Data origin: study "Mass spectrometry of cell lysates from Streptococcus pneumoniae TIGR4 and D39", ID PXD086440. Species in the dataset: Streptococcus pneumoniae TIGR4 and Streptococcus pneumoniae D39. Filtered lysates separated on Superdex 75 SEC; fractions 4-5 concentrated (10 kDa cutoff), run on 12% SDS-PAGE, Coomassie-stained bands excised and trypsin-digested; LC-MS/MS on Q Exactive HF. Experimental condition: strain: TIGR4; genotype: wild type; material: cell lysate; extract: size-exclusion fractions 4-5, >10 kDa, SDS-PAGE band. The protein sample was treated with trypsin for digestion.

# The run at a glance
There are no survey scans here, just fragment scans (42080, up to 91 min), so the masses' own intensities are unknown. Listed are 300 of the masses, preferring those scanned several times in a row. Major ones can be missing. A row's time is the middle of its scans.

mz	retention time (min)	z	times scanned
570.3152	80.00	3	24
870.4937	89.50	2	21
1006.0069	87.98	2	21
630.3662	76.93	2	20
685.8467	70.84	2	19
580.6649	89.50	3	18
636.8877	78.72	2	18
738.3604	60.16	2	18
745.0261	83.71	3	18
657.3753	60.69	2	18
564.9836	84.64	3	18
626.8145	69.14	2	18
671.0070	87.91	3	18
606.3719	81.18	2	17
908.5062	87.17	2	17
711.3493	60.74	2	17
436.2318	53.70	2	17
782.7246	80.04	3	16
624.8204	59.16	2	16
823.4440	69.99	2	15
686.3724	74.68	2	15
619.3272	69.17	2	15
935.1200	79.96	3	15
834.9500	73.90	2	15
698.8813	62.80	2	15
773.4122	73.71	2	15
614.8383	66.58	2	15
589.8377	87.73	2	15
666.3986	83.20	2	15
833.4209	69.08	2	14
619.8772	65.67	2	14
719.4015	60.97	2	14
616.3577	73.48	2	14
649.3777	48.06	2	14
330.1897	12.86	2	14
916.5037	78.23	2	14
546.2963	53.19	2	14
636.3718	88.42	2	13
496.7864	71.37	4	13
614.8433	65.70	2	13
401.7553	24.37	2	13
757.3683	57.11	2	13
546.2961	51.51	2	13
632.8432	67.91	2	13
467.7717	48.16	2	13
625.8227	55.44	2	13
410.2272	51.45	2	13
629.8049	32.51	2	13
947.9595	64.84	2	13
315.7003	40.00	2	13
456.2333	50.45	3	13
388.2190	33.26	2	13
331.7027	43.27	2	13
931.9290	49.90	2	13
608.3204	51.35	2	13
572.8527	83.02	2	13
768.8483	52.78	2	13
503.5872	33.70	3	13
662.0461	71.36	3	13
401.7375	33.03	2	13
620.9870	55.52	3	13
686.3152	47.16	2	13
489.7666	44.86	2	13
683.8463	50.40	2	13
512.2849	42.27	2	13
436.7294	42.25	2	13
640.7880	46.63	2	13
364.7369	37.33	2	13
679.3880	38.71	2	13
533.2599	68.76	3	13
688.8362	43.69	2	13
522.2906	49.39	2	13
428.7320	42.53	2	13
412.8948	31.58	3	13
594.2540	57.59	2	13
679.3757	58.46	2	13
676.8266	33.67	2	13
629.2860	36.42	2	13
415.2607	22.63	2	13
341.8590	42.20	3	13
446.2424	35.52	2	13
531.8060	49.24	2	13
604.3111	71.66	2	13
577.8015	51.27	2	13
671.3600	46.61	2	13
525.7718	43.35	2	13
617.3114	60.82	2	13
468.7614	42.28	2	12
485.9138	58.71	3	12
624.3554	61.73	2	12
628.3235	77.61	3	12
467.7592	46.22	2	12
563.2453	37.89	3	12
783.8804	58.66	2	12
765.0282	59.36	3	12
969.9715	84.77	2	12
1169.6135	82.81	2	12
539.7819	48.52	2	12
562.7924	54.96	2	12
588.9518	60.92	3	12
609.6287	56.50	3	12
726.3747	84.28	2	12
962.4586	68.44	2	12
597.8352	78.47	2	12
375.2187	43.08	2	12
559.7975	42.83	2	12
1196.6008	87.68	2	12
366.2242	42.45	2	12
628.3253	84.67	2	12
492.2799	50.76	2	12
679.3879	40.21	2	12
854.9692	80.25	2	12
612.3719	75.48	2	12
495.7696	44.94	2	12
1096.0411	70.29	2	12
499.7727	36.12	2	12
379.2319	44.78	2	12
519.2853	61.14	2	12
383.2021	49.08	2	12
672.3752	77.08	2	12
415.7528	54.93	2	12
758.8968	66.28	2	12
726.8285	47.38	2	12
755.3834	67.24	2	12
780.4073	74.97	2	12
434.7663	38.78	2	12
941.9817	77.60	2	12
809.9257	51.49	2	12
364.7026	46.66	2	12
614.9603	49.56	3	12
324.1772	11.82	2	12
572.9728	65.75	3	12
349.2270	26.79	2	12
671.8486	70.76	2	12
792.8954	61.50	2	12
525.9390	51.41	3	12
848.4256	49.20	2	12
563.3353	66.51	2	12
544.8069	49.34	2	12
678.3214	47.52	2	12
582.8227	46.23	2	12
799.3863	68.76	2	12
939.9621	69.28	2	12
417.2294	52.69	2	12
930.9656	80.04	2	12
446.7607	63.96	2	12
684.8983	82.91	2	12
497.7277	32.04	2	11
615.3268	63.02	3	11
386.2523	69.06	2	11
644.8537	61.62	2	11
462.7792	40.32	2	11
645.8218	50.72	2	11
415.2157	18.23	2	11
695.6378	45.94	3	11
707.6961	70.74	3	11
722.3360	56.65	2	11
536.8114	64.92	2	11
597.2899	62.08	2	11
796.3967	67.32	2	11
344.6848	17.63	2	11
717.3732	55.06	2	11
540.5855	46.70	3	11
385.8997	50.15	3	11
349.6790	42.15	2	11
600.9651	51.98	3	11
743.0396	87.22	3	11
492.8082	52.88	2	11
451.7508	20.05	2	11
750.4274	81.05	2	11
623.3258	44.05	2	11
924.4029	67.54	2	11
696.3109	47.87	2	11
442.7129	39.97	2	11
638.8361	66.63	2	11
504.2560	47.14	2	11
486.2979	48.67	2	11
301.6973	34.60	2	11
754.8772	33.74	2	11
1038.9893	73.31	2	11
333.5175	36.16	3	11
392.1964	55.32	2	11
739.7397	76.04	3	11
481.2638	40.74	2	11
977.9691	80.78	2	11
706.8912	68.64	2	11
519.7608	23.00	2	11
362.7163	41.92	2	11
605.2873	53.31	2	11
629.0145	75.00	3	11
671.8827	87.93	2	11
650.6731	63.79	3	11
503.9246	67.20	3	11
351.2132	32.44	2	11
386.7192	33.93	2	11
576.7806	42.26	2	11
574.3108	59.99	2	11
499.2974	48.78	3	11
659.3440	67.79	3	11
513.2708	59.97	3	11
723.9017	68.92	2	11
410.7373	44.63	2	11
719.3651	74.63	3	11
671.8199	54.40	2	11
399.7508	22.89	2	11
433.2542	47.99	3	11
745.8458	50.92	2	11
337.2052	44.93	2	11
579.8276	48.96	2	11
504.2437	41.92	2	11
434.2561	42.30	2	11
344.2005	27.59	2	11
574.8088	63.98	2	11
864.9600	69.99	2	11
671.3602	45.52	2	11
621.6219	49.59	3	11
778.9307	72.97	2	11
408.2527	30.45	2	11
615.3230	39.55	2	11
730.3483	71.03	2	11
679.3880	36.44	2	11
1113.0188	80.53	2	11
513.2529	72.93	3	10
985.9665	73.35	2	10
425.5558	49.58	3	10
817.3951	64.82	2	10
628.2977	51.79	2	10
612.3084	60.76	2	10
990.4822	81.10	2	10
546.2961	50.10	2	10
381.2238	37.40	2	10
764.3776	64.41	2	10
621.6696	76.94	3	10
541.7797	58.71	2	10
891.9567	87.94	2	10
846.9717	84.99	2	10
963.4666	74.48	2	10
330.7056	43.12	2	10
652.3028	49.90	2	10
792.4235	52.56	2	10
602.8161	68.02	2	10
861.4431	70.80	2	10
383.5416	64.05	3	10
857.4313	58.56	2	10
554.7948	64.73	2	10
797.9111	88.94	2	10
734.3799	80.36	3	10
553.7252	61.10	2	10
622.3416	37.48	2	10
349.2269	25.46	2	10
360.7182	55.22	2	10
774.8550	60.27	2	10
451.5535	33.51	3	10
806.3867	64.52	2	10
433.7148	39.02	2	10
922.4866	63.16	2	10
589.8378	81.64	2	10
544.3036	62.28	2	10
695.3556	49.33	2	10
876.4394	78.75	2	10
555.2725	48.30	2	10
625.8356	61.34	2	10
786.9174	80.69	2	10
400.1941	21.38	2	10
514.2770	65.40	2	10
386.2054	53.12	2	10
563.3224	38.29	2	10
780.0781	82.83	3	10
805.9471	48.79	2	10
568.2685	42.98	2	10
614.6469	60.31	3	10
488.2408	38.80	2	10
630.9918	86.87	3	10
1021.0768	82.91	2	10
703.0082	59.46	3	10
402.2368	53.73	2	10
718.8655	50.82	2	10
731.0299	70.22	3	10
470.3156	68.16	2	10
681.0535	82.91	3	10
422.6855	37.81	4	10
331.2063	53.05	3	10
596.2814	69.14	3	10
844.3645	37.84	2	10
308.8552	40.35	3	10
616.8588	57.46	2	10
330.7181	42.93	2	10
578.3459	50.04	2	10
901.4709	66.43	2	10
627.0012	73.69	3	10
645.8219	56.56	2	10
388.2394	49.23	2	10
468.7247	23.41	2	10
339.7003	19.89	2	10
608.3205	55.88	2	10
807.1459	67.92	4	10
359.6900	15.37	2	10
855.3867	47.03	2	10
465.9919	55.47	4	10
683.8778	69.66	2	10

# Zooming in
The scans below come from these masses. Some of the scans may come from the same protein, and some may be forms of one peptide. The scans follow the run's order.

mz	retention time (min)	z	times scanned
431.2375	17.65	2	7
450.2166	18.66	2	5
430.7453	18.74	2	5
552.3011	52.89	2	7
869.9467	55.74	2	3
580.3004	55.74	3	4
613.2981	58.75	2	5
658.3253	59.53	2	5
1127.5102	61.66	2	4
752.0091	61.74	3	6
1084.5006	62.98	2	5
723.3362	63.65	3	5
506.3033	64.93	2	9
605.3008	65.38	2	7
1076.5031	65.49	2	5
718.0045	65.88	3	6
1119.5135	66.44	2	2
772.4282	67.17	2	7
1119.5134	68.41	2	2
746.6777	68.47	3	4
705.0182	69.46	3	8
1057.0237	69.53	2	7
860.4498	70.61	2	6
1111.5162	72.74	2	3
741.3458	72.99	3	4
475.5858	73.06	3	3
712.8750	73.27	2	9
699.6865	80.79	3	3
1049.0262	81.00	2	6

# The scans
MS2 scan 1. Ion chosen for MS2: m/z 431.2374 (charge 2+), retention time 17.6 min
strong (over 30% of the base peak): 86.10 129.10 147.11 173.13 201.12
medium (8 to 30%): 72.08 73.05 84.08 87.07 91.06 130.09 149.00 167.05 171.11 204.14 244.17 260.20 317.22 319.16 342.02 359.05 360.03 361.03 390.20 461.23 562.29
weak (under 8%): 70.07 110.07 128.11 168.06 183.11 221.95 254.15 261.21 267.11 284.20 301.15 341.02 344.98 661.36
Leading candidate: SLVTAAN(deam)GK (0.99)
Protein: Maltooligosaccharide ABC transporter solute-binding lipoprotein (malX, P59213)
Peak annotations:
| m/z | ion |
|---|---|
| 147.11 | y1 +K |
| 204.14 | y2 +G |
| 319.16 | y3 +N(deam) |
| 390.20 | y4 +A |
| 461.23 | y5 +A |
| 562.29 | y6 +T |
| 661.36 | y7 +V |
| 201.12 | b2 +SL |
| 129.10 | y1-H2O |
| 183.11 | b2-H2O |
| 173.13 | a2 |
| 72.08 | immonium V |
| 86.10 | immonium L/I |

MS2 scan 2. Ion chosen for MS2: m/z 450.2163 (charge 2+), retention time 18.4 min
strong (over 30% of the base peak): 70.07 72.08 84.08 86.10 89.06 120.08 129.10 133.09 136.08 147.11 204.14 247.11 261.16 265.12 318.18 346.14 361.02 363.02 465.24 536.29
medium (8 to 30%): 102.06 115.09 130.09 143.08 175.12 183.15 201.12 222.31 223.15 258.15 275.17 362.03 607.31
Leading candidate: EYAAFGGGK (0.99)
Protein: Maltooligosaccharide ABC transporter solute-binding lipoprotein (malX, P59213)
Peak annotations:
| m/z | ion |
|---|---|
| 147.11 | y1 +K |
| 204.14 | y2 +G |
| 261.16 | y3 +G |
| 318.18 | y4 +G |
| 465.24 | y5 +F |
| 536.29 | y6 +A |
| 129.10 | y1-H2O |
| 130.09 | y1-NH3 |
| 346.14 | b3-H2O |
| 102.06 | a1 |
| 265.12 | a2 |
| 115.09 | int. AA-CO |
| 143.08 | int. AA |
| 84.08 | immonium K-NH3 |
| 120.08 | immonium F |
| 136.08 | immonium Y |

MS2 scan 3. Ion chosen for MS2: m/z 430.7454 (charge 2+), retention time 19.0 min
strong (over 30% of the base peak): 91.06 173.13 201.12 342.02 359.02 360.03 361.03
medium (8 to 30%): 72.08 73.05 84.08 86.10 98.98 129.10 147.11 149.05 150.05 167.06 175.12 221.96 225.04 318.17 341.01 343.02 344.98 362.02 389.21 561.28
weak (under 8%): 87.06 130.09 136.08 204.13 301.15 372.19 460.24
Against scan 1, this peptide measures about 0.98 Da lighter. The peaks in common include that scan's b2, y1 and y2. Shifted by that mass: that scan's y3 to 318.17, y4 to 389.21, y5 to 460.24.
Leading candidate: SLVTAANGK (0.99)
Protein: Maltooligosaccharide ABC transporter solute-binding lipoprotein (malX, P59213)
Peak annotations:
| m/z | ion |
|---|---|
| 147.11 | y1 +K |
| 204.13 | y2 +G |
| 318.17 | y3 +N |
| 389.21 | y4 +A |
| 460.24 | y5 +A |
| 201.12 | b2 +SL |
| 129.10 | y1-H2O |
| 130.09 | y1-NH3 |
| 301.15 | y3-NH3 |
| 372.19 | y4-NH3 |
| 173.13 | a2 |
| 72.08 | immonium V |
| 84.08 | immonium K-NH3 |
| 86.10 | immonium L/I |
| 87.06 | immonium N |

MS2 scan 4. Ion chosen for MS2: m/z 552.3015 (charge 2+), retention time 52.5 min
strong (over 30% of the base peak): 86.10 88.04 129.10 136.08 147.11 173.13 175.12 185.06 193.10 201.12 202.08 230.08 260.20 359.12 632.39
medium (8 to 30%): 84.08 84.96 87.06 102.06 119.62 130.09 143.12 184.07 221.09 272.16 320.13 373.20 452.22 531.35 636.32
Leading candidate: NDELTTAVIK (0.99)
Protein: Maltooligosaccharide ABC transporter solute-binding lipoprotein (malX, P59213)
Peak annotations:
| m/z | ion |
|---|---|
| 147.11 | y1 +K |
| 260.20 | y2 +I |
| 531.35 | y5 +TAV |
| 632.39 | y6 +T |
| 230.08 | b2 +ND |
| 359.12 | b3 +E |
| 129.10 | y1-H2O |
| 130.09 | y1-NH3 |
| 87.06 | a1 |
| 202.08 | a2 |
| 84.08 | immonium K-NH3 |
| 86.10 | immonium L/I |
| 88.04 | immonium D |
| 102.06 | immonium E |

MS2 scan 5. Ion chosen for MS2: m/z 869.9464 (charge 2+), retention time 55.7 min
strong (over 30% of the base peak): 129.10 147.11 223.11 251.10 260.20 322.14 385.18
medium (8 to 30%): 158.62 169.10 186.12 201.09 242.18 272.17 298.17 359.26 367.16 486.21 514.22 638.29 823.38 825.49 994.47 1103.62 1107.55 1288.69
Leading candidate: SYAEGKNDELTTAVIK (0.90)
Protein: Maltooligosaccharide ABC transporter solute-binding lipoprotein (malX, P59213)
Peak annotations:
| m/z | ion |
|---|---|
| 147.11 | y1 +K |
| 260.20 | y2 +I |
| 359.26 | y3 +V |
| 1103.62 | y10 |
| 1288.69 | y12 +GK |
| 251.10 | b2 +SY |
| 322.14 | b3 +A |
| 129.10 | y1-H2O |
| 223.11 | a2 |
| 186.12 | int. GK |
| 201.09 | int. AE |

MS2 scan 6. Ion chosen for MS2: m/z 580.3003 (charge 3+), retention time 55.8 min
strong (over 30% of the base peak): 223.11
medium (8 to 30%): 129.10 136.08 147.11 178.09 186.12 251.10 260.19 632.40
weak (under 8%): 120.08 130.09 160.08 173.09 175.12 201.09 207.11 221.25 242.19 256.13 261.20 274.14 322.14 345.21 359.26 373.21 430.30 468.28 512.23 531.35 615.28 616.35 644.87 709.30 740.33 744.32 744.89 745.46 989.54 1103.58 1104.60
Same neutral mass as scan 5, in a different charge state and at about the same time. The peaks in common include that scan's b2, b3, y1 and y3.
Leading candidate: SYAEGKNDELTTAVIK (0.99)
Protein: Maltooligosaccharide ABC transporter solute-binding lipoprotein (malX, P59213)
Peak annotations:
| m/z | ion |
|---|---|
| 147.11 | y1 +K |
| 359.26 | y3 +VI |
| 430.30 | y4 +A |
| 531.35 | y5 +T |
| 632.40 | y6 +T |
| 989.54 | y9 +DEL |
| 1103.58 | y10 +N |
| 616.35 | y11^2+ +K |
| 644.87 | y12^2+ +G |
| 744.89 | y14^2+ +AE |
| 251.10 | b2 +SY |
| 322.14 | b3 +A |
| 129.10 | y1-H2O |
| 130.09 | y1-NH3 |
| 242.19 | y2-H2O |
| 223.11 | a2 |
| 173.09 | int. TA |
| 186.12 | int. GK |
| 201.09 | int. AE |
| 373.21 | int. TTAV |
| 136.08 | immonium Y |

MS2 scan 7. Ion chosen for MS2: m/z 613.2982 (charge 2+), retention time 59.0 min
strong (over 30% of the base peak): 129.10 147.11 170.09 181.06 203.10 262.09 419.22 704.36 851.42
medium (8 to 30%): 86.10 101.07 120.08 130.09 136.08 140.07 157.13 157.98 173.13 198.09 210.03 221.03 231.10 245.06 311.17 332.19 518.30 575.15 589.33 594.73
Leading candidate: NM(ox)LFDAVSGQK (0.99)
Protein: Maltooligosaccharide ABC transporter solute-binding lipoprotein (malX, P59213)
Peak annotations:
| m/z | ion |
|---|---|
| 147.11 | y1 +K |
| 332.19 | y3 +GQ |
| 419.22 | y4 +S |
| 518.30 | y5 +V |
| 589.33 | y6 +A |
| 704.36 | y7 +D |
| 851.42 | y8 +F |
| 262.09 | b2 +NM(ox) |
| 129.10 | y1-H2O |
| 130.09 | y1-NH3 |
| 198.09 | b2-CH4SO |
| 245.06 | b2-NH3 |
| 86.10 | immonium L/I |
| 101.07 | immonium Q |
| 120.08 | immonium F |

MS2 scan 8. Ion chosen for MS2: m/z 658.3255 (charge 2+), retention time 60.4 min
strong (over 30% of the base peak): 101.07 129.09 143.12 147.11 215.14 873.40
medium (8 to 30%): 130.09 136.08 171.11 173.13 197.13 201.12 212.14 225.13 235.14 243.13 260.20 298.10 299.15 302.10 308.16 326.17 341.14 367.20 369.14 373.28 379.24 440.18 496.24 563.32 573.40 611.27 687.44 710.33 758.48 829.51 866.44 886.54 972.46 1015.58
Leading candidate: ELTVYVDEGYK (0.99)
Protein: Maltooligosaccharide ABC transporter solute-binding lipoprotein (malX, P59213)
Peak annotations:
| m/z | ion |
|---|---|
| 147.11 | y1 +K |
| 367.20 | y3 +GY |
| 496.24 | y4 +E |
| 611.27 | y5 +D |
| 710.33 | y6 +V |
| 873.40 | y7 +Y |
| 972.46 | y8 +V |
| 243.13 | b2 +EL |
| 130.09 | y1-NH3 |
| 326.17 | b3-H2O |
| 215.14 | a2 |
| 302.10 | int. DEG |
| 136.08 | immonium Y |
Further peaks fit a co-eluting peptide: GIQEGAANSILIK, charge 2, m/z 657.37; its peaks: b2 171.11, y2 260.20, y3 373.28, y5 573.40, y6 687.44, y7 758.48, y9 886.54, y10 1015.58

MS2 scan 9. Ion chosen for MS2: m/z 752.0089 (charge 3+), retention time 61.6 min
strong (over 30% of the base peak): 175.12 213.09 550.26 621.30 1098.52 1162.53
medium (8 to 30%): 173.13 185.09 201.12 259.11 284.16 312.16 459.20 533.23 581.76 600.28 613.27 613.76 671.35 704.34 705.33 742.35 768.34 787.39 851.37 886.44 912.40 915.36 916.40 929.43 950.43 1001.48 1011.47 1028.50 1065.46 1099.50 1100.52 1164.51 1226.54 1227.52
Leading candidate: LSLDNQSGNVPDVM(ox)M(ox)APYDR (0.90)
Protein: Maltooligosaccharide ABC transporter solute-binding lipoprotein (malX, P59213)
Peak annotations:
| m/z | ion |
|---|---|
| 175.12 | y1 +R |
| 550.26 | y4 +PYD |
| 621.30 | y5 +A |
| 768.34 | y6 +M(ox) |
| 915.36 | y7 +M(ox) |
| 1226.54 | y10 +PDV |
| 613.76 | y10^2+ |
| 201.12 | b2 +LS |
| 671.35 | b6 |
| 929.43 | b9 +SGN |
| 1028.50 | b10 +V |
| 533.23 | y4-NH3 |
| 704.34 | y6-CH4SO |
| 851.37 | y7-CH4SO |
| 1065.46 | y9-CH4SO |
| 1162.53 | y10-CH4SO |
| 581.76 | y10-CH4SO^2+ |
| 912.40 | b9-NH3 |
| 1011.47 | b10-NH3 |
| 173.13 | a2 |
| 185.09 | int. PD-CO |
| 213.09 | int. PD |
| 259.11 | int. SGN |
| 312.16 | int. VPD |

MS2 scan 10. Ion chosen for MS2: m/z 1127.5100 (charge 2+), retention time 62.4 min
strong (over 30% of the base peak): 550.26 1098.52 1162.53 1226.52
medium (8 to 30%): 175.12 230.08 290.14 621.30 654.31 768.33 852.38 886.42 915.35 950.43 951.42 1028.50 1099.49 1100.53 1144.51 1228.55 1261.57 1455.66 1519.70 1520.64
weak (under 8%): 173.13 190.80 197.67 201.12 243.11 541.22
Same neutral mass as scan 9, at another charge. The peaks in common include scan 9's b2, b10, y1, y4, y5, y6 and y10.
Leading candidate: LSLDNQSGNVPDVM(ox)M(ox)APYDR (0.90)
Protein: Maltooligosaccharide ABC transporter solute-binding lipoprotein (malX, P59213)
Peak annotations:
| m/z | ion |
|---|---|
| 175.12 | y1 +R |
| 290.14 | y2 +D |
| 550.26 | y4 +PY |
| 621.30 | y5 +A |
| 768.33 | y6 +M(ox) |
| 1226.52 | y10 |
| 201.12 | b2 +LS |
| 1028.50 | b10 |
| 654.31 | b6-NH3 |
| 173.13 | a2 |

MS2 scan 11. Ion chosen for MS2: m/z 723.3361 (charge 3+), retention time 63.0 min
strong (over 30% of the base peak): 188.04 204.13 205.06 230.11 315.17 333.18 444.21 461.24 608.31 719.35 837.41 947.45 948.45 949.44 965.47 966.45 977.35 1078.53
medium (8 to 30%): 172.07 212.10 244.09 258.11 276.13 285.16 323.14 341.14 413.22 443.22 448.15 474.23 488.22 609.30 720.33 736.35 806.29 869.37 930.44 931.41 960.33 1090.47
Leading candidate: GM(ox)QDTEGAGNLIQTQFQEGK (0.99)
Protein: Maltooligosaccharide ABC transporter solute-binding lipoprotein (malX, P59213)
Peak annotations:
| m/z | ion |
|---|---|
| 204.13 | y2 +GK |
| 333.18 | y3 +E |
| 461.24 | y4 +Q |
| 608.31 | y5 +F |
| 736.35 | y6 +Q |
| 837.41 | y7 +T |
| 965.47 | y8 +Q |
| 1078.53 | y9 +I |
| 205.06 | b2 +GM(ox) |
| 448.15 | b4 +QD |
| 806.29 | b8 |
| 977.35 | b10 +GN |
| 315.17 | y3-H2O |
| 443.22 | y4-H2O |
| 444.21 | y4-NH3 |
| 719.35 | y6-NH3 |
| 947.45 | y8-H2O |
| 948.45 | y8-NH3 |
| 474.23 | y8-H2O^2+ |
| 960.33 | b10-NH3 |
| 172.07 | int. GN |
| 230.11 | int. QT |
| 244.09 | int. QD |
| 258.11 | int. QE |
| 276.13 | int. QF |

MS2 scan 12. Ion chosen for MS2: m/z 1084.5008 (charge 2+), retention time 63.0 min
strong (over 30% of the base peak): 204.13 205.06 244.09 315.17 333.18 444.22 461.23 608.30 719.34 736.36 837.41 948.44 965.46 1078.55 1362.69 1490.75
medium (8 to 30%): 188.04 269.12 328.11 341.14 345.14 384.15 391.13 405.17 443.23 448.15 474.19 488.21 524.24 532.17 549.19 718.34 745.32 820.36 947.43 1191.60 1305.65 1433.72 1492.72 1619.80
Same neutral mass as scan 11, in a different charge state and at about the same time. The peaks in common include that scan's y2, y3, y4, y5, y6, y7, y8 and y9.
Leading candidate: GM(ox)QDTEGAGNLIQTQFQEGK (0.99)
Protein: Maltooligosaccharide ABC transporter solute-binding lipoprotein (malX, P59213)
Peak annotations:
| m/z | ion |
|---|---|
| 204.13 | y2 +GK |
| 333.18 | y3 +E |
| 461.23 | y4 +Q |
| 608.30 | y5 +F |
| 736.36 | y6 +Q |
| 837.41 | y7 +T |
| 965.46 | y8 +Q |
| 1078.55 | y9 +I |
| 1362.69 | y12 +GNL |
| 1433.72 | y13 +A |
| 1490.75 | y14 +G |
| 1619.80 | y15 +E |
| 205.06 | b2 +GM(ox) |
| 448.15 | b4 +QD |
| 549.19 | b5 +T |
| 315.17 | y3-H2O |
| 443.23 | y4-H2O |
| 719.34 | y6-NH3 |
| 948.44 | y8-NH3 |
| 269.12 | b3-CH4SO |
| 532.17 | b5-NH3 |
| 244.09 | int. QD |
| 391.13 | int. M(ox)QD |
| 405.17 | int. FQE |

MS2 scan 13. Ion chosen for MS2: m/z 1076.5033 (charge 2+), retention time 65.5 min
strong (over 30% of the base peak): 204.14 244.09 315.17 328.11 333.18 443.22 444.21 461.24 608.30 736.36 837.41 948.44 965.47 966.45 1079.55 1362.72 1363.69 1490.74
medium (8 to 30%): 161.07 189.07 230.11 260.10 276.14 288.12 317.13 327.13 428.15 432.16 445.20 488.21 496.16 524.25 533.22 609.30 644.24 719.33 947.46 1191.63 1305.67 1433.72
Against scan 11, this peptide measures about 15.99 Da lighter. Recurring here: scan 11's y2, y3, y4, y5, y6, y7 and y8. Moved by the same mass: scan 11's b2 to 189.07, b4 to 432.16.
Leading candidate: GMQDTEGAGNLIQTQFQEGK (0.99)
Protein: Maltooligosaccharide ABC transporter solute-binding lipoprotein (malX, P59213)
Peak annotations:
| m/z | ion |
|---|---|
| 204.14 | y2 +GK |
| 333.18 | y3 +E |
| 461.24 | y4 +Q |
| 608.30 | y5 +F |
| 736.36 | y6 +Q |
| 837.41 | y7 +T |
| 965.47 | y8 +Q |
| 1191.63 | y10 +LI |
| 1305.67 | y11 +N |
| 1362.72 | y12 +G |
| 1433.72 | y13 +A |
| 1490.74 | y14 +G |
| 189.07 | b2 +GM |
| 317.13 | b3 +Q |
| 432.16 | b4 +D |
| 315.17 | y3-H2O |
| 443.22 | y4-H2O |
| 444.21 | y4-NH3 |
| 719.33 | y6-NH3 |
| 947.46 | y8-H2O |
| 948.44 | y8-NH3 |
| 644.24 | b6-H2O |
| 161.07 | a2 |
| 230.11 | int. QT |
| 244.09 | int. QD |
| 260.10 | int. MQ |
| 276.14 | int. QF |
| 288.12 | int. TEG |

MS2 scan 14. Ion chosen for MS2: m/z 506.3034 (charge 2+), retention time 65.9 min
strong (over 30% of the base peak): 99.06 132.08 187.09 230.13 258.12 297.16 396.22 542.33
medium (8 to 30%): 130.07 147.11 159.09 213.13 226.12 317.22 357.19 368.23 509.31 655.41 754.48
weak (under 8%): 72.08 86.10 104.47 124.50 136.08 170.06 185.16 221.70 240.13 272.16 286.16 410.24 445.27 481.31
Leading candidate: AWVIPQAVK (0.99)
Protein: Maltooligosaccharide ABC transporter solute-binding lipoprotein (malX, P59213)
Peak annotations:
| m/z | ion |
|---|---|
| 147.11 | y1 +K |
| 317.22 | y3 +AV |
| 445.27 | y4 +Q |
| 542.33 | y5 +P |
| 655.41 | y6 +I |
| 754.48 | y7 +V |
| 258.12 | b2 +AW |
| 357.19 | b3 +V |
| 230.13 | a2 |
| 226.12 | int. PQ |
| 286.16 | int. WV |
| 297.16 | int. PQA |
| 396.22 | int. PQAV |
| 410.24 | int. IPQA |
| 72.08 | immonium V |
| 86.10 | immonium L/I |
| 159.09 | immonium W |

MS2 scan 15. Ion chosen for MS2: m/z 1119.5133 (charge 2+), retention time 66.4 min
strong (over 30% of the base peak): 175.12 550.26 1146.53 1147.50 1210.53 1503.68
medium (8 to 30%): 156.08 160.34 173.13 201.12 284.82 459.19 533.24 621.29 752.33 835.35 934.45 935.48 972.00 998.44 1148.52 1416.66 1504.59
Against scan 9, this peptide measures about 15.99 Da lighter. Recurring here: scan 9's b2, y1, y4 and y5. Moved by the same mass: scan 9's y6 to 752.33, y10 to 1210.53.
Leading candidate: LSLDNQSGNVPDVM(ox)MAPYDR (0.80); LSLDNQSGNVPDVMM(ox)APYDR (0.10)
The doubt is over which residue is modified.
Protein: Maltooligosaccharide ABC transporter solute-binding lipoprotein (malX, P59213)
Peak annotations (top candidate):
| m/z | ion |
|---|---|
| 175.12 | y1 +R |
| 550.26 | y4 +PYD |
| 621.29 | y5 +A |
| 752.33 | y6 +M |
| 998.44 | y8 +VM(ox) |
| 1210.53 | y10 +PD |
| 201.12 | b2 +LS |
| 533.24 | y4-NH3 |
| 1416.66 | y13-CH4SO |
| 1503.68 | y14-CH4SO |
| 173.13 | a2 |

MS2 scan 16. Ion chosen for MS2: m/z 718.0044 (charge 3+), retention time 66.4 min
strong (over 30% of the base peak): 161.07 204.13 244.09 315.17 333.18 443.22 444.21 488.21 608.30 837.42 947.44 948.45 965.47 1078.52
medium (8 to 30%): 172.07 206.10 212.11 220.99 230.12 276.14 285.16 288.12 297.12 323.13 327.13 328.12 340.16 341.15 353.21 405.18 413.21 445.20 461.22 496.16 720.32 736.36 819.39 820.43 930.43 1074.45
The same neutral mass as scan 13, in a different charge state. Shared peaks include scan 13's y2, y3, y5, y6, y7 and y8.
Leading candidate: GMQDTEGAGNLIQTQFQEGK (0.90)
Protein: Maltooligosaccharide ABC transporter solute-binding lipoprotein (malX, P59213)
Peak annotations:
| m/z | ion |
|---|---|
| 204.13 | y2 +GK |
| 333.18 | y3 +E |
| 608.30 | y5 +FQ |
| 736.36 | y6 +Q |
| 837.42 | y7 +T |
| 965.47 | y8 +Q |
| 1074.45 | b11 |
| 315.17 | y3-H2O |
| 443.22 | y4-H2O |
| 444.21 | y4-NH3 |
| 819.39 | y7-H2O |
| 947.44 | y8-H2O |
| 948.45 | y8-NH3 |
| 161.07 | a2 |
| 212.11 | int. QT-H2O |
| 230.12 | int. QT |
| 244.09 | int. QD |
| 276.14 | int. QF |
| 285.16 | int. GNL |
| 405.18 | int. FQE |

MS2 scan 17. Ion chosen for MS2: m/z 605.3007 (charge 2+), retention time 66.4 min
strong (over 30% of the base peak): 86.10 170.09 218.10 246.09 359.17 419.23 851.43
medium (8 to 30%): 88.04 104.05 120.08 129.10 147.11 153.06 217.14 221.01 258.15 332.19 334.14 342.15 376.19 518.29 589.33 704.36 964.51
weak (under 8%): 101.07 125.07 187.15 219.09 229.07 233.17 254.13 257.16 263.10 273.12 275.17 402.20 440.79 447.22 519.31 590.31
Against scan 7, the neutral mass is about 15.99 Da lighter. Recurring here: that scan's y1, y3, y4, y5, y6, y7 and y8. Moved by the same mass: that scan's b2 to 246.09.
Leading candidate: NMLFDAVSGQK (0.99)
Protein: Maltooligosaccharide ABC transporter solute-binding lipoprotein (malX, P59213)
Peak annotations:
| m/z | ion |
|---|---|
| 147.11 | y1 +K |
| 275.17 | y2 +Q |
| 332.19 | y3 +G |
| 419.23 | y4 +S |
| 518.29 | y5 +V |
| 589.33 | y6 +A |
| 704.36 | y7 +D |
| 851.43 | y8 +F |
| 964.51 | y9 +L |
| 246.09 | b2 +NM |
| 359.17 | b3 +L |
| 129.10 | y1-H2O |
| 258.15 | y2-NH3 |
| 402.20 | y4-NH3 |
| 229.07 | b2-NH3 |
| 342.15 | b3-NH3 |
| 218.10 | a2 |
| 263.10 | int. FD |
| 334.14 | int. FDA |
| 376.19 | int. LFD |
| 447.22 | int. LFDA |
| 86.10 | immonium L/I |
| 88.04 | immonium D |
| 101.07 | immonium Q |
| 104.05 | immonium M |
| 120.08 | immonium F |

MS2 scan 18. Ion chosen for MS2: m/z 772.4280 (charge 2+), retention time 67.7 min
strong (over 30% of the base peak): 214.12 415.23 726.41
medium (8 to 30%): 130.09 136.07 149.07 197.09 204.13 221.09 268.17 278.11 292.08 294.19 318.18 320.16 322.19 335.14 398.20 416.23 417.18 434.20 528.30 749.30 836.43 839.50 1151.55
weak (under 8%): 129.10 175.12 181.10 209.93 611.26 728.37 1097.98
Leading candidate: VNYGVATIPTLPNGK (0.99)
Protein: Maltooligosaccharide ABC transporter solute-binding lipoprotein (malX, P59213)
Peak annotations:
| m/z | ion |
|---|---|
| 204.13 | y2 +GK |
| 318.18 | y3 +N |
| 415.23 | y4 +P |
| 726.41 | y7 +PTL |
| 839.50 | y8 +I |
| 214.12 | b2 +VN |
| 434.20 | b4 +YG |
| 129.10 | y1-H2O |
| 130.09 | y1-NH3 |
| 398.20 | y4-NH3 |
| 197.09 | b2-NH3 |
| 417.18 | b4-NH3 |
| 221.09 | int. YG |
| 278.11 | int. NY |
| 320.16 | int. YGV |
| 136.07 | immonium Y |

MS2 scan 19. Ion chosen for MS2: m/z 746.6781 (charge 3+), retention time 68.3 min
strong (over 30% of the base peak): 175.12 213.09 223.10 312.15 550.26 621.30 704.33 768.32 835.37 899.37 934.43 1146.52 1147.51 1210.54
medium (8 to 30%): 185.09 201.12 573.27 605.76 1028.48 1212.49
Leading candidate: LSLDNQSGNVPDVMM(ox)APYDR (0.45); LSLDNQSGNVPDVM(ox)MAPYDR (0.45)
The doubt is over which residue is modified.
Protein: Maltooligosaccharide ABC transporter solute-binding lipoprotein (malX, P59213)
Peak annotations (top candidate):
| m/z | ion |
|---|---|
| 175.12 | y1 +R |
| 550.26 | y4 +PYD |
| 621.30 | y5 +A |
| 899.37 | y7 +MM(ox) |
| 1210.54 | y10 +PDV |
| 605.76 | y10^2+ |
| 201.12 | b2 +LS |
| 1028.48 | b10 |
| 704.33 | y6-CH4SO |
| 835.37 | y7-CH4SO |
| 1146.52 | y10-CH4SO |
| 312.15 | int. VPD |

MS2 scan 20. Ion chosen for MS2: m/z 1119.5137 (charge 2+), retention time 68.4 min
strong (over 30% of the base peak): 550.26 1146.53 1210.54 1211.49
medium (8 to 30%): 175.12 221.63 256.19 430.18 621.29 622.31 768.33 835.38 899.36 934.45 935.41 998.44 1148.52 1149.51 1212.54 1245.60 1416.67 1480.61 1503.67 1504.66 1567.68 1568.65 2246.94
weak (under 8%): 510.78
Against scan 9, the neutral mass is about 15.99 Da lighter. Shared peaks include that scan's y1, y4, y5 and y6. Moved by the same mass: scan 9's y7 to 899.36, y10 to 1210.54.
Leading candidate: LSLDNQSGNVPDVMM(ox)APYDR (0.85)
Protein: Maltooligosaccharide ABC transporter solute-binding lipoprotein (malX, P59213)
Peak annotations:
| m/z | ion |
|---|---|
| 175.12 | y1 +R |
| 550.26 | y4 +PYD |
| 621.29 | y5 +A |
| 768.33 | y6 +M(ox) |
| 899.36 | y7 +M |
| 998.44 | y8 +V |
| 1210.54 | y10 +PD |
| 1567.68 | y14 |
| 1503.67 | y14-CH4SO |

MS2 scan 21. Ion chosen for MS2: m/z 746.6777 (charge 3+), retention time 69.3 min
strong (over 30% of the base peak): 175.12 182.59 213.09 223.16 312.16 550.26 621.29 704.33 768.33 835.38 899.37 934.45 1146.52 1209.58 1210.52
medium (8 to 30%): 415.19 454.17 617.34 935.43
The same neutral mass as scan 20, in a different charge state. The peaks in common include that scan's y1, y4, y5, y6, y7 and y10.
Leading candidate: LSLDNQSGNVPDVMM(ox)APYDR (0.90)
Protein: Maltooligosaccharide ABC transporter solute-binding lipoprotein (malX, P59213)
Peak annotations:
| m/z | ion |
|---|---|
| 175.12 | y1 +R |
| 550.26 | y4 +PYD |
| 621.29 | y5 +A |
| 768.33 | y6 +M(ox) |
| 899.37 | y7 +M |
| 1210.52 | y10 +PDV |
| 835.38 | y7-CH4SO |
| 1146.52 | y10-CH4SO |
| 312.16 | int. VPD |

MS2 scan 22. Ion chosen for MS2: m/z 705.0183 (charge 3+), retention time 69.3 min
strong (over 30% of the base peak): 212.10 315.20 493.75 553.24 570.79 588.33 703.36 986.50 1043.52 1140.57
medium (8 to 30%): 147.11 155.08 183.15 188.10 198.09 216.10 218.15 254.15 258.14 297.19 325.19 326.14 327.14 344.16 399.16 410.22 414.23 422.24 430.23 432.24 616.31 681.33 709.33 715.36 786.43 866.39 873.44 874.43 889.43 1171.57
Leading candidate: NTQPLPNISQM(ox)SAVWDPAK (0.99)
Protein: Maltooligosaccharide ABC transporter solute-binding lipoprotein (malX, P59213)
Peak annotations:
| m/z | ion |
|---|---|
| 147.11 | y1 +K |
| 218.15 | y2 +A |
| 315.20 | y3 +P |
| 430.23 | y4 +D |
| 616.31 | y5 +W |
| 715.36 | y6 +V |
| 786.43 | y7 +A |
| 873.44 | y8 +S |
| 216.10 | b2 +NT |
| 344.16 | b3 +Q |
| 297.19 | y3-H2O |
| 1171.57 | y11-CH4SO |
| 198.09 | b2-H2O |
| 326.14 | b3-H2O |
| 188.10 | a2 |
| 258.14 | int. SAV |
| 325.19 | int. LPN |
| 422.24 | int. PLPN |

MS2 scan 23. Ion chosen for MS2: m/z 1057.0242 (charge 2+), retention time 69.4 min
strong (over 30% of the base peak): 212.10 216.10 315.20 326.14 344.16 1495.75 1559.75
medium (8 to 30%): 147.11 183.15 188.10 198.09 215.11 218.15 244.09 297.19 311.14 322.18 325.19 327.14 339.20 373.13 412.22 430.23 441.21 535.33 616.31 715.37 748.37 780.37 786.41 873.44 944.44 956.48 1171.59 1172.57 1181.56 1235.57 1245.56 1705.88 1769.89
Same neutral mass as scan 22, at another charge and at about the same time. Recurring here: scan 22's b3, y1, y2, y3, y4, y5, y6 and y8.
Leading candidate: NTQPLPNISQM(ox)SAVWDPAK (0.99)
Protein: Maltooligosaccharide ABC transporter solute-binding lipoprotein (malX, P59213)
Peak annotations:
| m/z | ion |
|---|---|
| 147.11 | y1 +K |
| 218.15 | y2 +A |
| 315.20 | y3 +P |
| 430.23 | y4 +D |
| 616.31 | y5 +W |
| 715.37 | y6 +V |
| 786.41 | y7 +A |
| 873.44 | y8 +S |
| 1235.57 | y11 +SQM(ox) |
| 1559.75 | y14 +PNI |
| 780.37 | y14^2+ |
| 1769.89 | y16 +PL |
| 216.10 | b2 +NT |
| 344.16 | b3 +Q |
| 441.21 | b4 +P |
| 297.19 | y3-H2O |
| 412.22 | y4-H2O |
| 956.48 | y9-CH4SO |
| 1495.75 | y14-CH4SO |
| 1705.88 | y16-CH4SO |
| 198.09 | b2-H2O |
| 326.14 | b3-H2O |
| 748.37 | b7-NH3 |
| 188.10 | a2 |
| 212.10 | int. PN |
| 325.19 | int. LPN |
| 339.20 | int. QPL |

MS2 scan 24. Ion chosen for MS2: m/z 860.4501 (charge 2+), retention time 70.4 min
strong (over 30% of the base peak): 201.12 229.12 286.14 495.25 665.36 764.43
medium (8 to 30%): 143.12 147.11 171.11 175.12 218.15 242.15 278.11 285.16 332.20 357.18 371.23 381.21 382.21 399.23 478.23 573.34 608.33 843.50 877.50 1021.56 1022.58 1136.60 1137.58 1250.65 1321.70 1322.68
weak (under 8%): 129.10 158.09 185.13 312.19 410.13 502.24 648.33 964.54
Leading candidate: DIGLANDGSIVGINYAK (0.99)
Protein: Maltooligosaccharide ABC transporter solute-binding lipoprotein (malX, P59213)
Peak annotations:
| m/z | ion |
|---|---|
| 147.11 | y1 +K |
| 218.15 | y2 +A |
| 381.21 | y3 +Y |
| 495.25 | y4 +N |
| 665.36 | y6 +GI |
| 764.43 | y7 +V |
| 877.50 | y8 +I |
| 964.54 | y9 +S |
| 1021.56 | y10 +G |
| 1136.60 | y11 +D |
| 1250.65 | y12 +N |
| 1321.70 | y13 +A |
| 229.12 | b2 +DI |
| 286.14 | b3 +G |
| 399.23 | b4 +L |
| 129.10 | y1-H2O |
| 478.23 | y4-NH3 |
| 648.33 | y6-NH3 |
| 1322.68 | b14-NH3 |
| 201.12 | a2 |
| 371.23 | a4 |
| 143.12 | int. IG-CO |
| 171.11 | int. IG |
| 185.13 | int. LA |
| 242.15 | int. GLA |
| 278.11 | int. NY |
| 285.16 | int. GIN |

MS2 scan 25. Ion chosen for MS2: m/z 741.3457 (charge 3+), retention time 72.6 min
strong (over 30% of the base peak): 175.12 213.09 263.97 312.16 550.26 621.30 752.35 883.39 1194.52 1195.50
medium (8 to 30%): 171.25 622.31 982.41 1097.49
Compared with scan 21, the neutral mass is about 16.00 Da lighter. Shared peaks include scan 21's y1, y4 and y5. Moved by the same mass: that scan's y6 to 752.35, y7 to 883.39, y10 to 1194.52.
Leading candidate: LSLDNQSGNVPDVMMAPYDR (0.90)
Protein: Maltooligosaccharide ABC transporter solute-binding lipoprotein (malX, P59213)
Peak annotations:
| m/z | ion |
|---|---|
| 175.12 | y1 +R |
| 550.26 | y4 +PYD |
| 621.30 | y5 +A |
| 752.35 | y6 +M |
| 883.39 | y7 +M |
| 1097.49 | y9 +DV |
| 1194.52 | y10 +P |
| 213.09 | int. PD |
| 312.16 | int. VPD |

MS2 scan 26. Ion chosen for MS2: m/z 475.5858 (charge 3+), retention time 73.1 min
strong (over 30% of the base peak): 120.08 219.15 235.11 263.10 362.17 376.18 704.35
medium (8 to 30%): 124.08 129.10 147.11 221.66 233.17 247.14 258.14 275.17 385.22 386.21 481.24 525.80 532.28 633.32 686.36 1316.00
Leading candidate: FVDFLVATEQQK (0.99)
Protein: Maltooligosaccharide ABC transporter solute-binding lipoprotein (malX, P59213)
Peak annotations:
| m/z | ion |
|---|---|
| 147.11 | y1 +K |
| 275.17 | y2 +Q |
| 532.28 | y4 +EQ |
| 633.32 | y5 +T |
| 704.35 | y6 +A |
| 247.14 | b2 +FV |
| 362.17 | b3 +D |
| 129.10 | y1-H2O |
| 258.14 | y2-NH3 |
| 385.22 | y3-H2O |
| 386.21 | y3-NH3 |
| 219.15 | a2 |
| 235.11 | int. DF-CO |
| 263.10 | int. DF |
| 120.08 | immonium F |

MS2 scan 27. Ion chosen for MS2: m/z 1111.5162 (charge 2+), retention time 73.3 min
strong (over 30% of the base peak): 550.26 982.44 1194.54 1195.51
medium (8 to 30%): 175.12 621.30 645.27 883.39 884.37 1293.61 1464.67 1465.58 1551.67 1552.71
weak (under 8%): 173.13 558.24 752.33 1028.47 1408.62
Same neutral mass as scan 25, at another charge. Recurring here: scan 25's y1, y4, y5, y6, y7 and y10.
Leading candidate: LSLDNQSGNVPDVMMAPYDR (0.99)
Protein: Maltooligosaccharide ABC transporter solute-binding lipoprotein (malX, P59213)
Peak annotations:
| m/z | ion |
|---|---|
| 175.12 | y1 +R |
| 550.26 | y4 +PYD |
| 621.30 | y5 +A |
| 752.33 | y6 +M |
| 883.39 | y7 +M |
| 982.44 | y8 +V |
| 1194.54 | y10 +PD |
| 1293.61 | y11 +V |
| 1464.67 | y13 +GN |
| 1551.67 | y14 +S |
| 173.13 | a2 |
| 645.27 | int. PDVMMA |

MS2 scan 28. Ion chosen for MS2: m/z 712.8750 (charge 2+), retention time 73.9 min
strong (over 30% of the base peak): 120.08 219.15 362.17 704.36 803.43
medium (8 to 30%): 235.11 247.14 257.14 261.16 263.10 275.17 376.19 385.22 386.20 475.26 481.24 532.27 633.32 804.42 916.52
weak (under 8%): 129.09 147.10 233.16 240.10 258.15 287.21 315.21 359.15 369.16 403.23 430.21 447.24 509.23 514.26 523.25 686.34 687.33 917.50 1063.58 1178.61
Same neutral mass as scan 26, at another charge. The peaks in common include that scan's b2, b3, y2, y4, y5 and y6.
Leading candidate: FVDFLVATEQQK (0.99)
Protein: Maltooligosaccharide ABC transporter solute-binding lipoprotein (malX, P59213)
Peak annotations:
| m/z | ion |
|---|---|
| 275.17 | y2 +QK |
| 403.23 | y3 +Q |
| 532.27 | y4 +E |
| 633.32 | y5 +T |
| 704.36 | y6 +A |
| 803.43 | y7 +V |
| 916.52 | y8 +L |
| 1063.58 | y9 +F |
| 1178.61 | y10 +D |
| 247.14 | b2 +FV |
| 362.17 | b3 +D |
| 509.23 | b4 +F |
| 385.22 | y3-H2O |
| 386.20 | y3-NH3 |
| 514.26 | y4-H2O |
| 686.34 | y6-H2O |
| 687.33 | y6-NH3 |
| 219.15 | a2 |
| 233.16 | int. FL-CO |
| 235.11 | int. DF-CO |
| 261.16 | int. FL |
| 263.10 | int. DF |
| 359.15 | int. TEQ |
| 376.19 | int. DFL |
| 475.26 | int. VDFL |
| 120.08 | immonium F |

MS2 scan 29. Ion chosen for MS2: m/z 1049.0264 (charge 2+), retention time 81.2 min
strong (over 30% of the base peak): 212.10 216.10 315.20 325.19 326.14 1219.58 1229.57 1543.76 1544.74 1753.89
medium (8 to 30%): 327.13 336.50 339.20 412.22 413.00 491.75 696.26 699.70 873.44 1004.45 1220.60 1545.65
Compared with scan 22, this peptide measures about 15.99 Da lighter. The peaks in common include scan 22's b2, y3 and y8.
Leading candidate: NTQPLPNISQMSAVWDPAK (0.90)
Protein: Maltooligosaccharide ABC transporter solute-binding lipoprotein (malX, P59213)
Peak annotations:
| m/z | ion |
|---|---|
| 315.20 | y3 +PAK |
| 873.44 | y8 |
| 1219.58 | y11 +SQM |
| 1543.76 | y14 +PNI |
| 1753.89 | y16 +PL |
| 216.10 | b2 +NT |
| 412.22 | y4-H2O |
| 326.14 | b3-H2O |
| 327.13 | b3-NH3 |
| 212.10 | int. PN |
| 325.19 | int. LPN |
| 339.20 | int. QPL |

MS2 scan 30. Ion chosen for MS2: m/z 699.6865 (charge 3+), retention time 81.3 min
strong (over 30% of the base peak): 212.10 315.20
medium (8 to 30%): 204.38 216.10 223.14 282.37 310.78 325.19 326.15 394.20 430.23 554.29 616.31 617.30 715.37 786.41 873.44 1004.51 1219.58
Same neutral mass as scan 29, in a different charge state and at about the same time. The peaks in common include scan 29's b2, y3, y8 and y11.
Leading candidate: NTQPLPNISQMSAVWDPAK (0.99)
Protein: Maltooligosaccharide ABC transporter solute-binding lipoprotein (malX, P59213)
Peak annotations:
| m/z | ion |
|---|---|
| 315.20 | y3 +PAK |
| 430.23 | y4 +D |
| 616.31 | y5 +W |
| 715.37 | y6 +V |
| 786.41 | y7 +A |
| 873.44 | y8 +S |
| 1219.58 | y11 +SQM |
| 216.10 | b2 +NT |
| 554.29 | b5 +QPL |
| 326.15 | b3-H2O |
| 212.10 | int. PN |
| 325.19 | int. LPN |

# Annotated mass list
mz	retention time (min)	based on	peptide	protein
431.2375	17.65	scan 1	SLVTAAN(deam)GK	malX
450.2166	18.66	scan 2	EYAAFGGGK	malX
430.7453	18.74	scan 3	SLVTAANGK	malX
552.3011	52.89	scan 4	NDELTTAVIK	malX
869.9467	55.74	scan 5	SYAEGKNDELTTAVIK	malX
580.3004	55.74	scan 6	SYAEGKNDELTTAVIK	malX
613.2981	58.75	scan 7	NM(ox)LFDAVSGQK	malX
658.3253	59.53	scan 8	ELTVYVDEGYK	malX
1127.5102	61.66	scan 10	LSLDNQSGNVPDVM(ox)M(ox)APYDR	malX
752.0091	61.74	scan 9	LSLDNQSGNVPDVM(ox)M(ox)APYDR	malX
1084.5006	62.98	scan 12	GM(ox)QDTEGAGNLIQTQFQEGK	malX
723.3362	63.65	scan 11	GM(ox)QDTEGAGNLIQTQFQEGK	malX
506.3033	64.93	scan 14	AWVIPQAVK	malX
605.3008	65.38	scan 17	NMLFDAVSGQK	malX
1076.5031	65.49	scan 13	GMQDTEGAGNLIQTQFQEGK	malX
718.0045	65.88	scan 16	GMQDTEGAGNLIQTQFQEGK	malX
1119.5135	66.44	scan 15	LSLDNQSGNVPDVM(ox)MAPYDR (site uncertain)	malX
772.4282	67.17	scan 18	VNYGVATIPTLPNGK	malX
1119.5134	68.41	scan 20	LSLDNQSGNVPDVMM(ox)APYDR	malX
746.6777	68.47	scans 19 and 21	LSLDNQSGNVPDVMM(ox)APYDR	malX
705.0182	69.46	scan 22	NTQPLPNISQM(ox)SAVWDPAK	malX
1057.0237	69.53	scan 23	NTQPLPNISQM(ox)SAVWDPAK	malX
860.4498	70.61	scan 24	DIGLANDGSIVGINYAK	malX
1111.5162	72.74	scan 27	LSLDNQSGNVPDVMMAPYDR	malX
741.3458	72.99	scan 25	LSLDNQSGNVPDVMMAPYDR	malX
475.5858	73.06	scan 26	FVDFLVATEQQK	malX
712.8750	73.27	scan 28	FVDFLVATEQQK	malX
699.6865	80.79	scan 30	NTQPLPNISQMSAVWDPAK	malX
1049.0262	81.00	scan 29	NTQPLPNISQMSAVWDPAK	malX

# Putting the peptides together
- Scans 1, 2, 3, 4, 5, 6, 7, 8, 9, 10, 11, 12, 13, 14, 15, 16, 17, 18, 19, 20, 21, 22, 23, 24, 25, 26, 27, 28, 29 and 30: 13 peptides of Maltooligosaccharide ABC transporter solute-binding lipoprotein (malX, P59213). These scans cover residues 43-53, 85-104, 131-139, 221-237, 246-265, 284-316, 324-335, 352-367 and 371-400 of its 423 residues.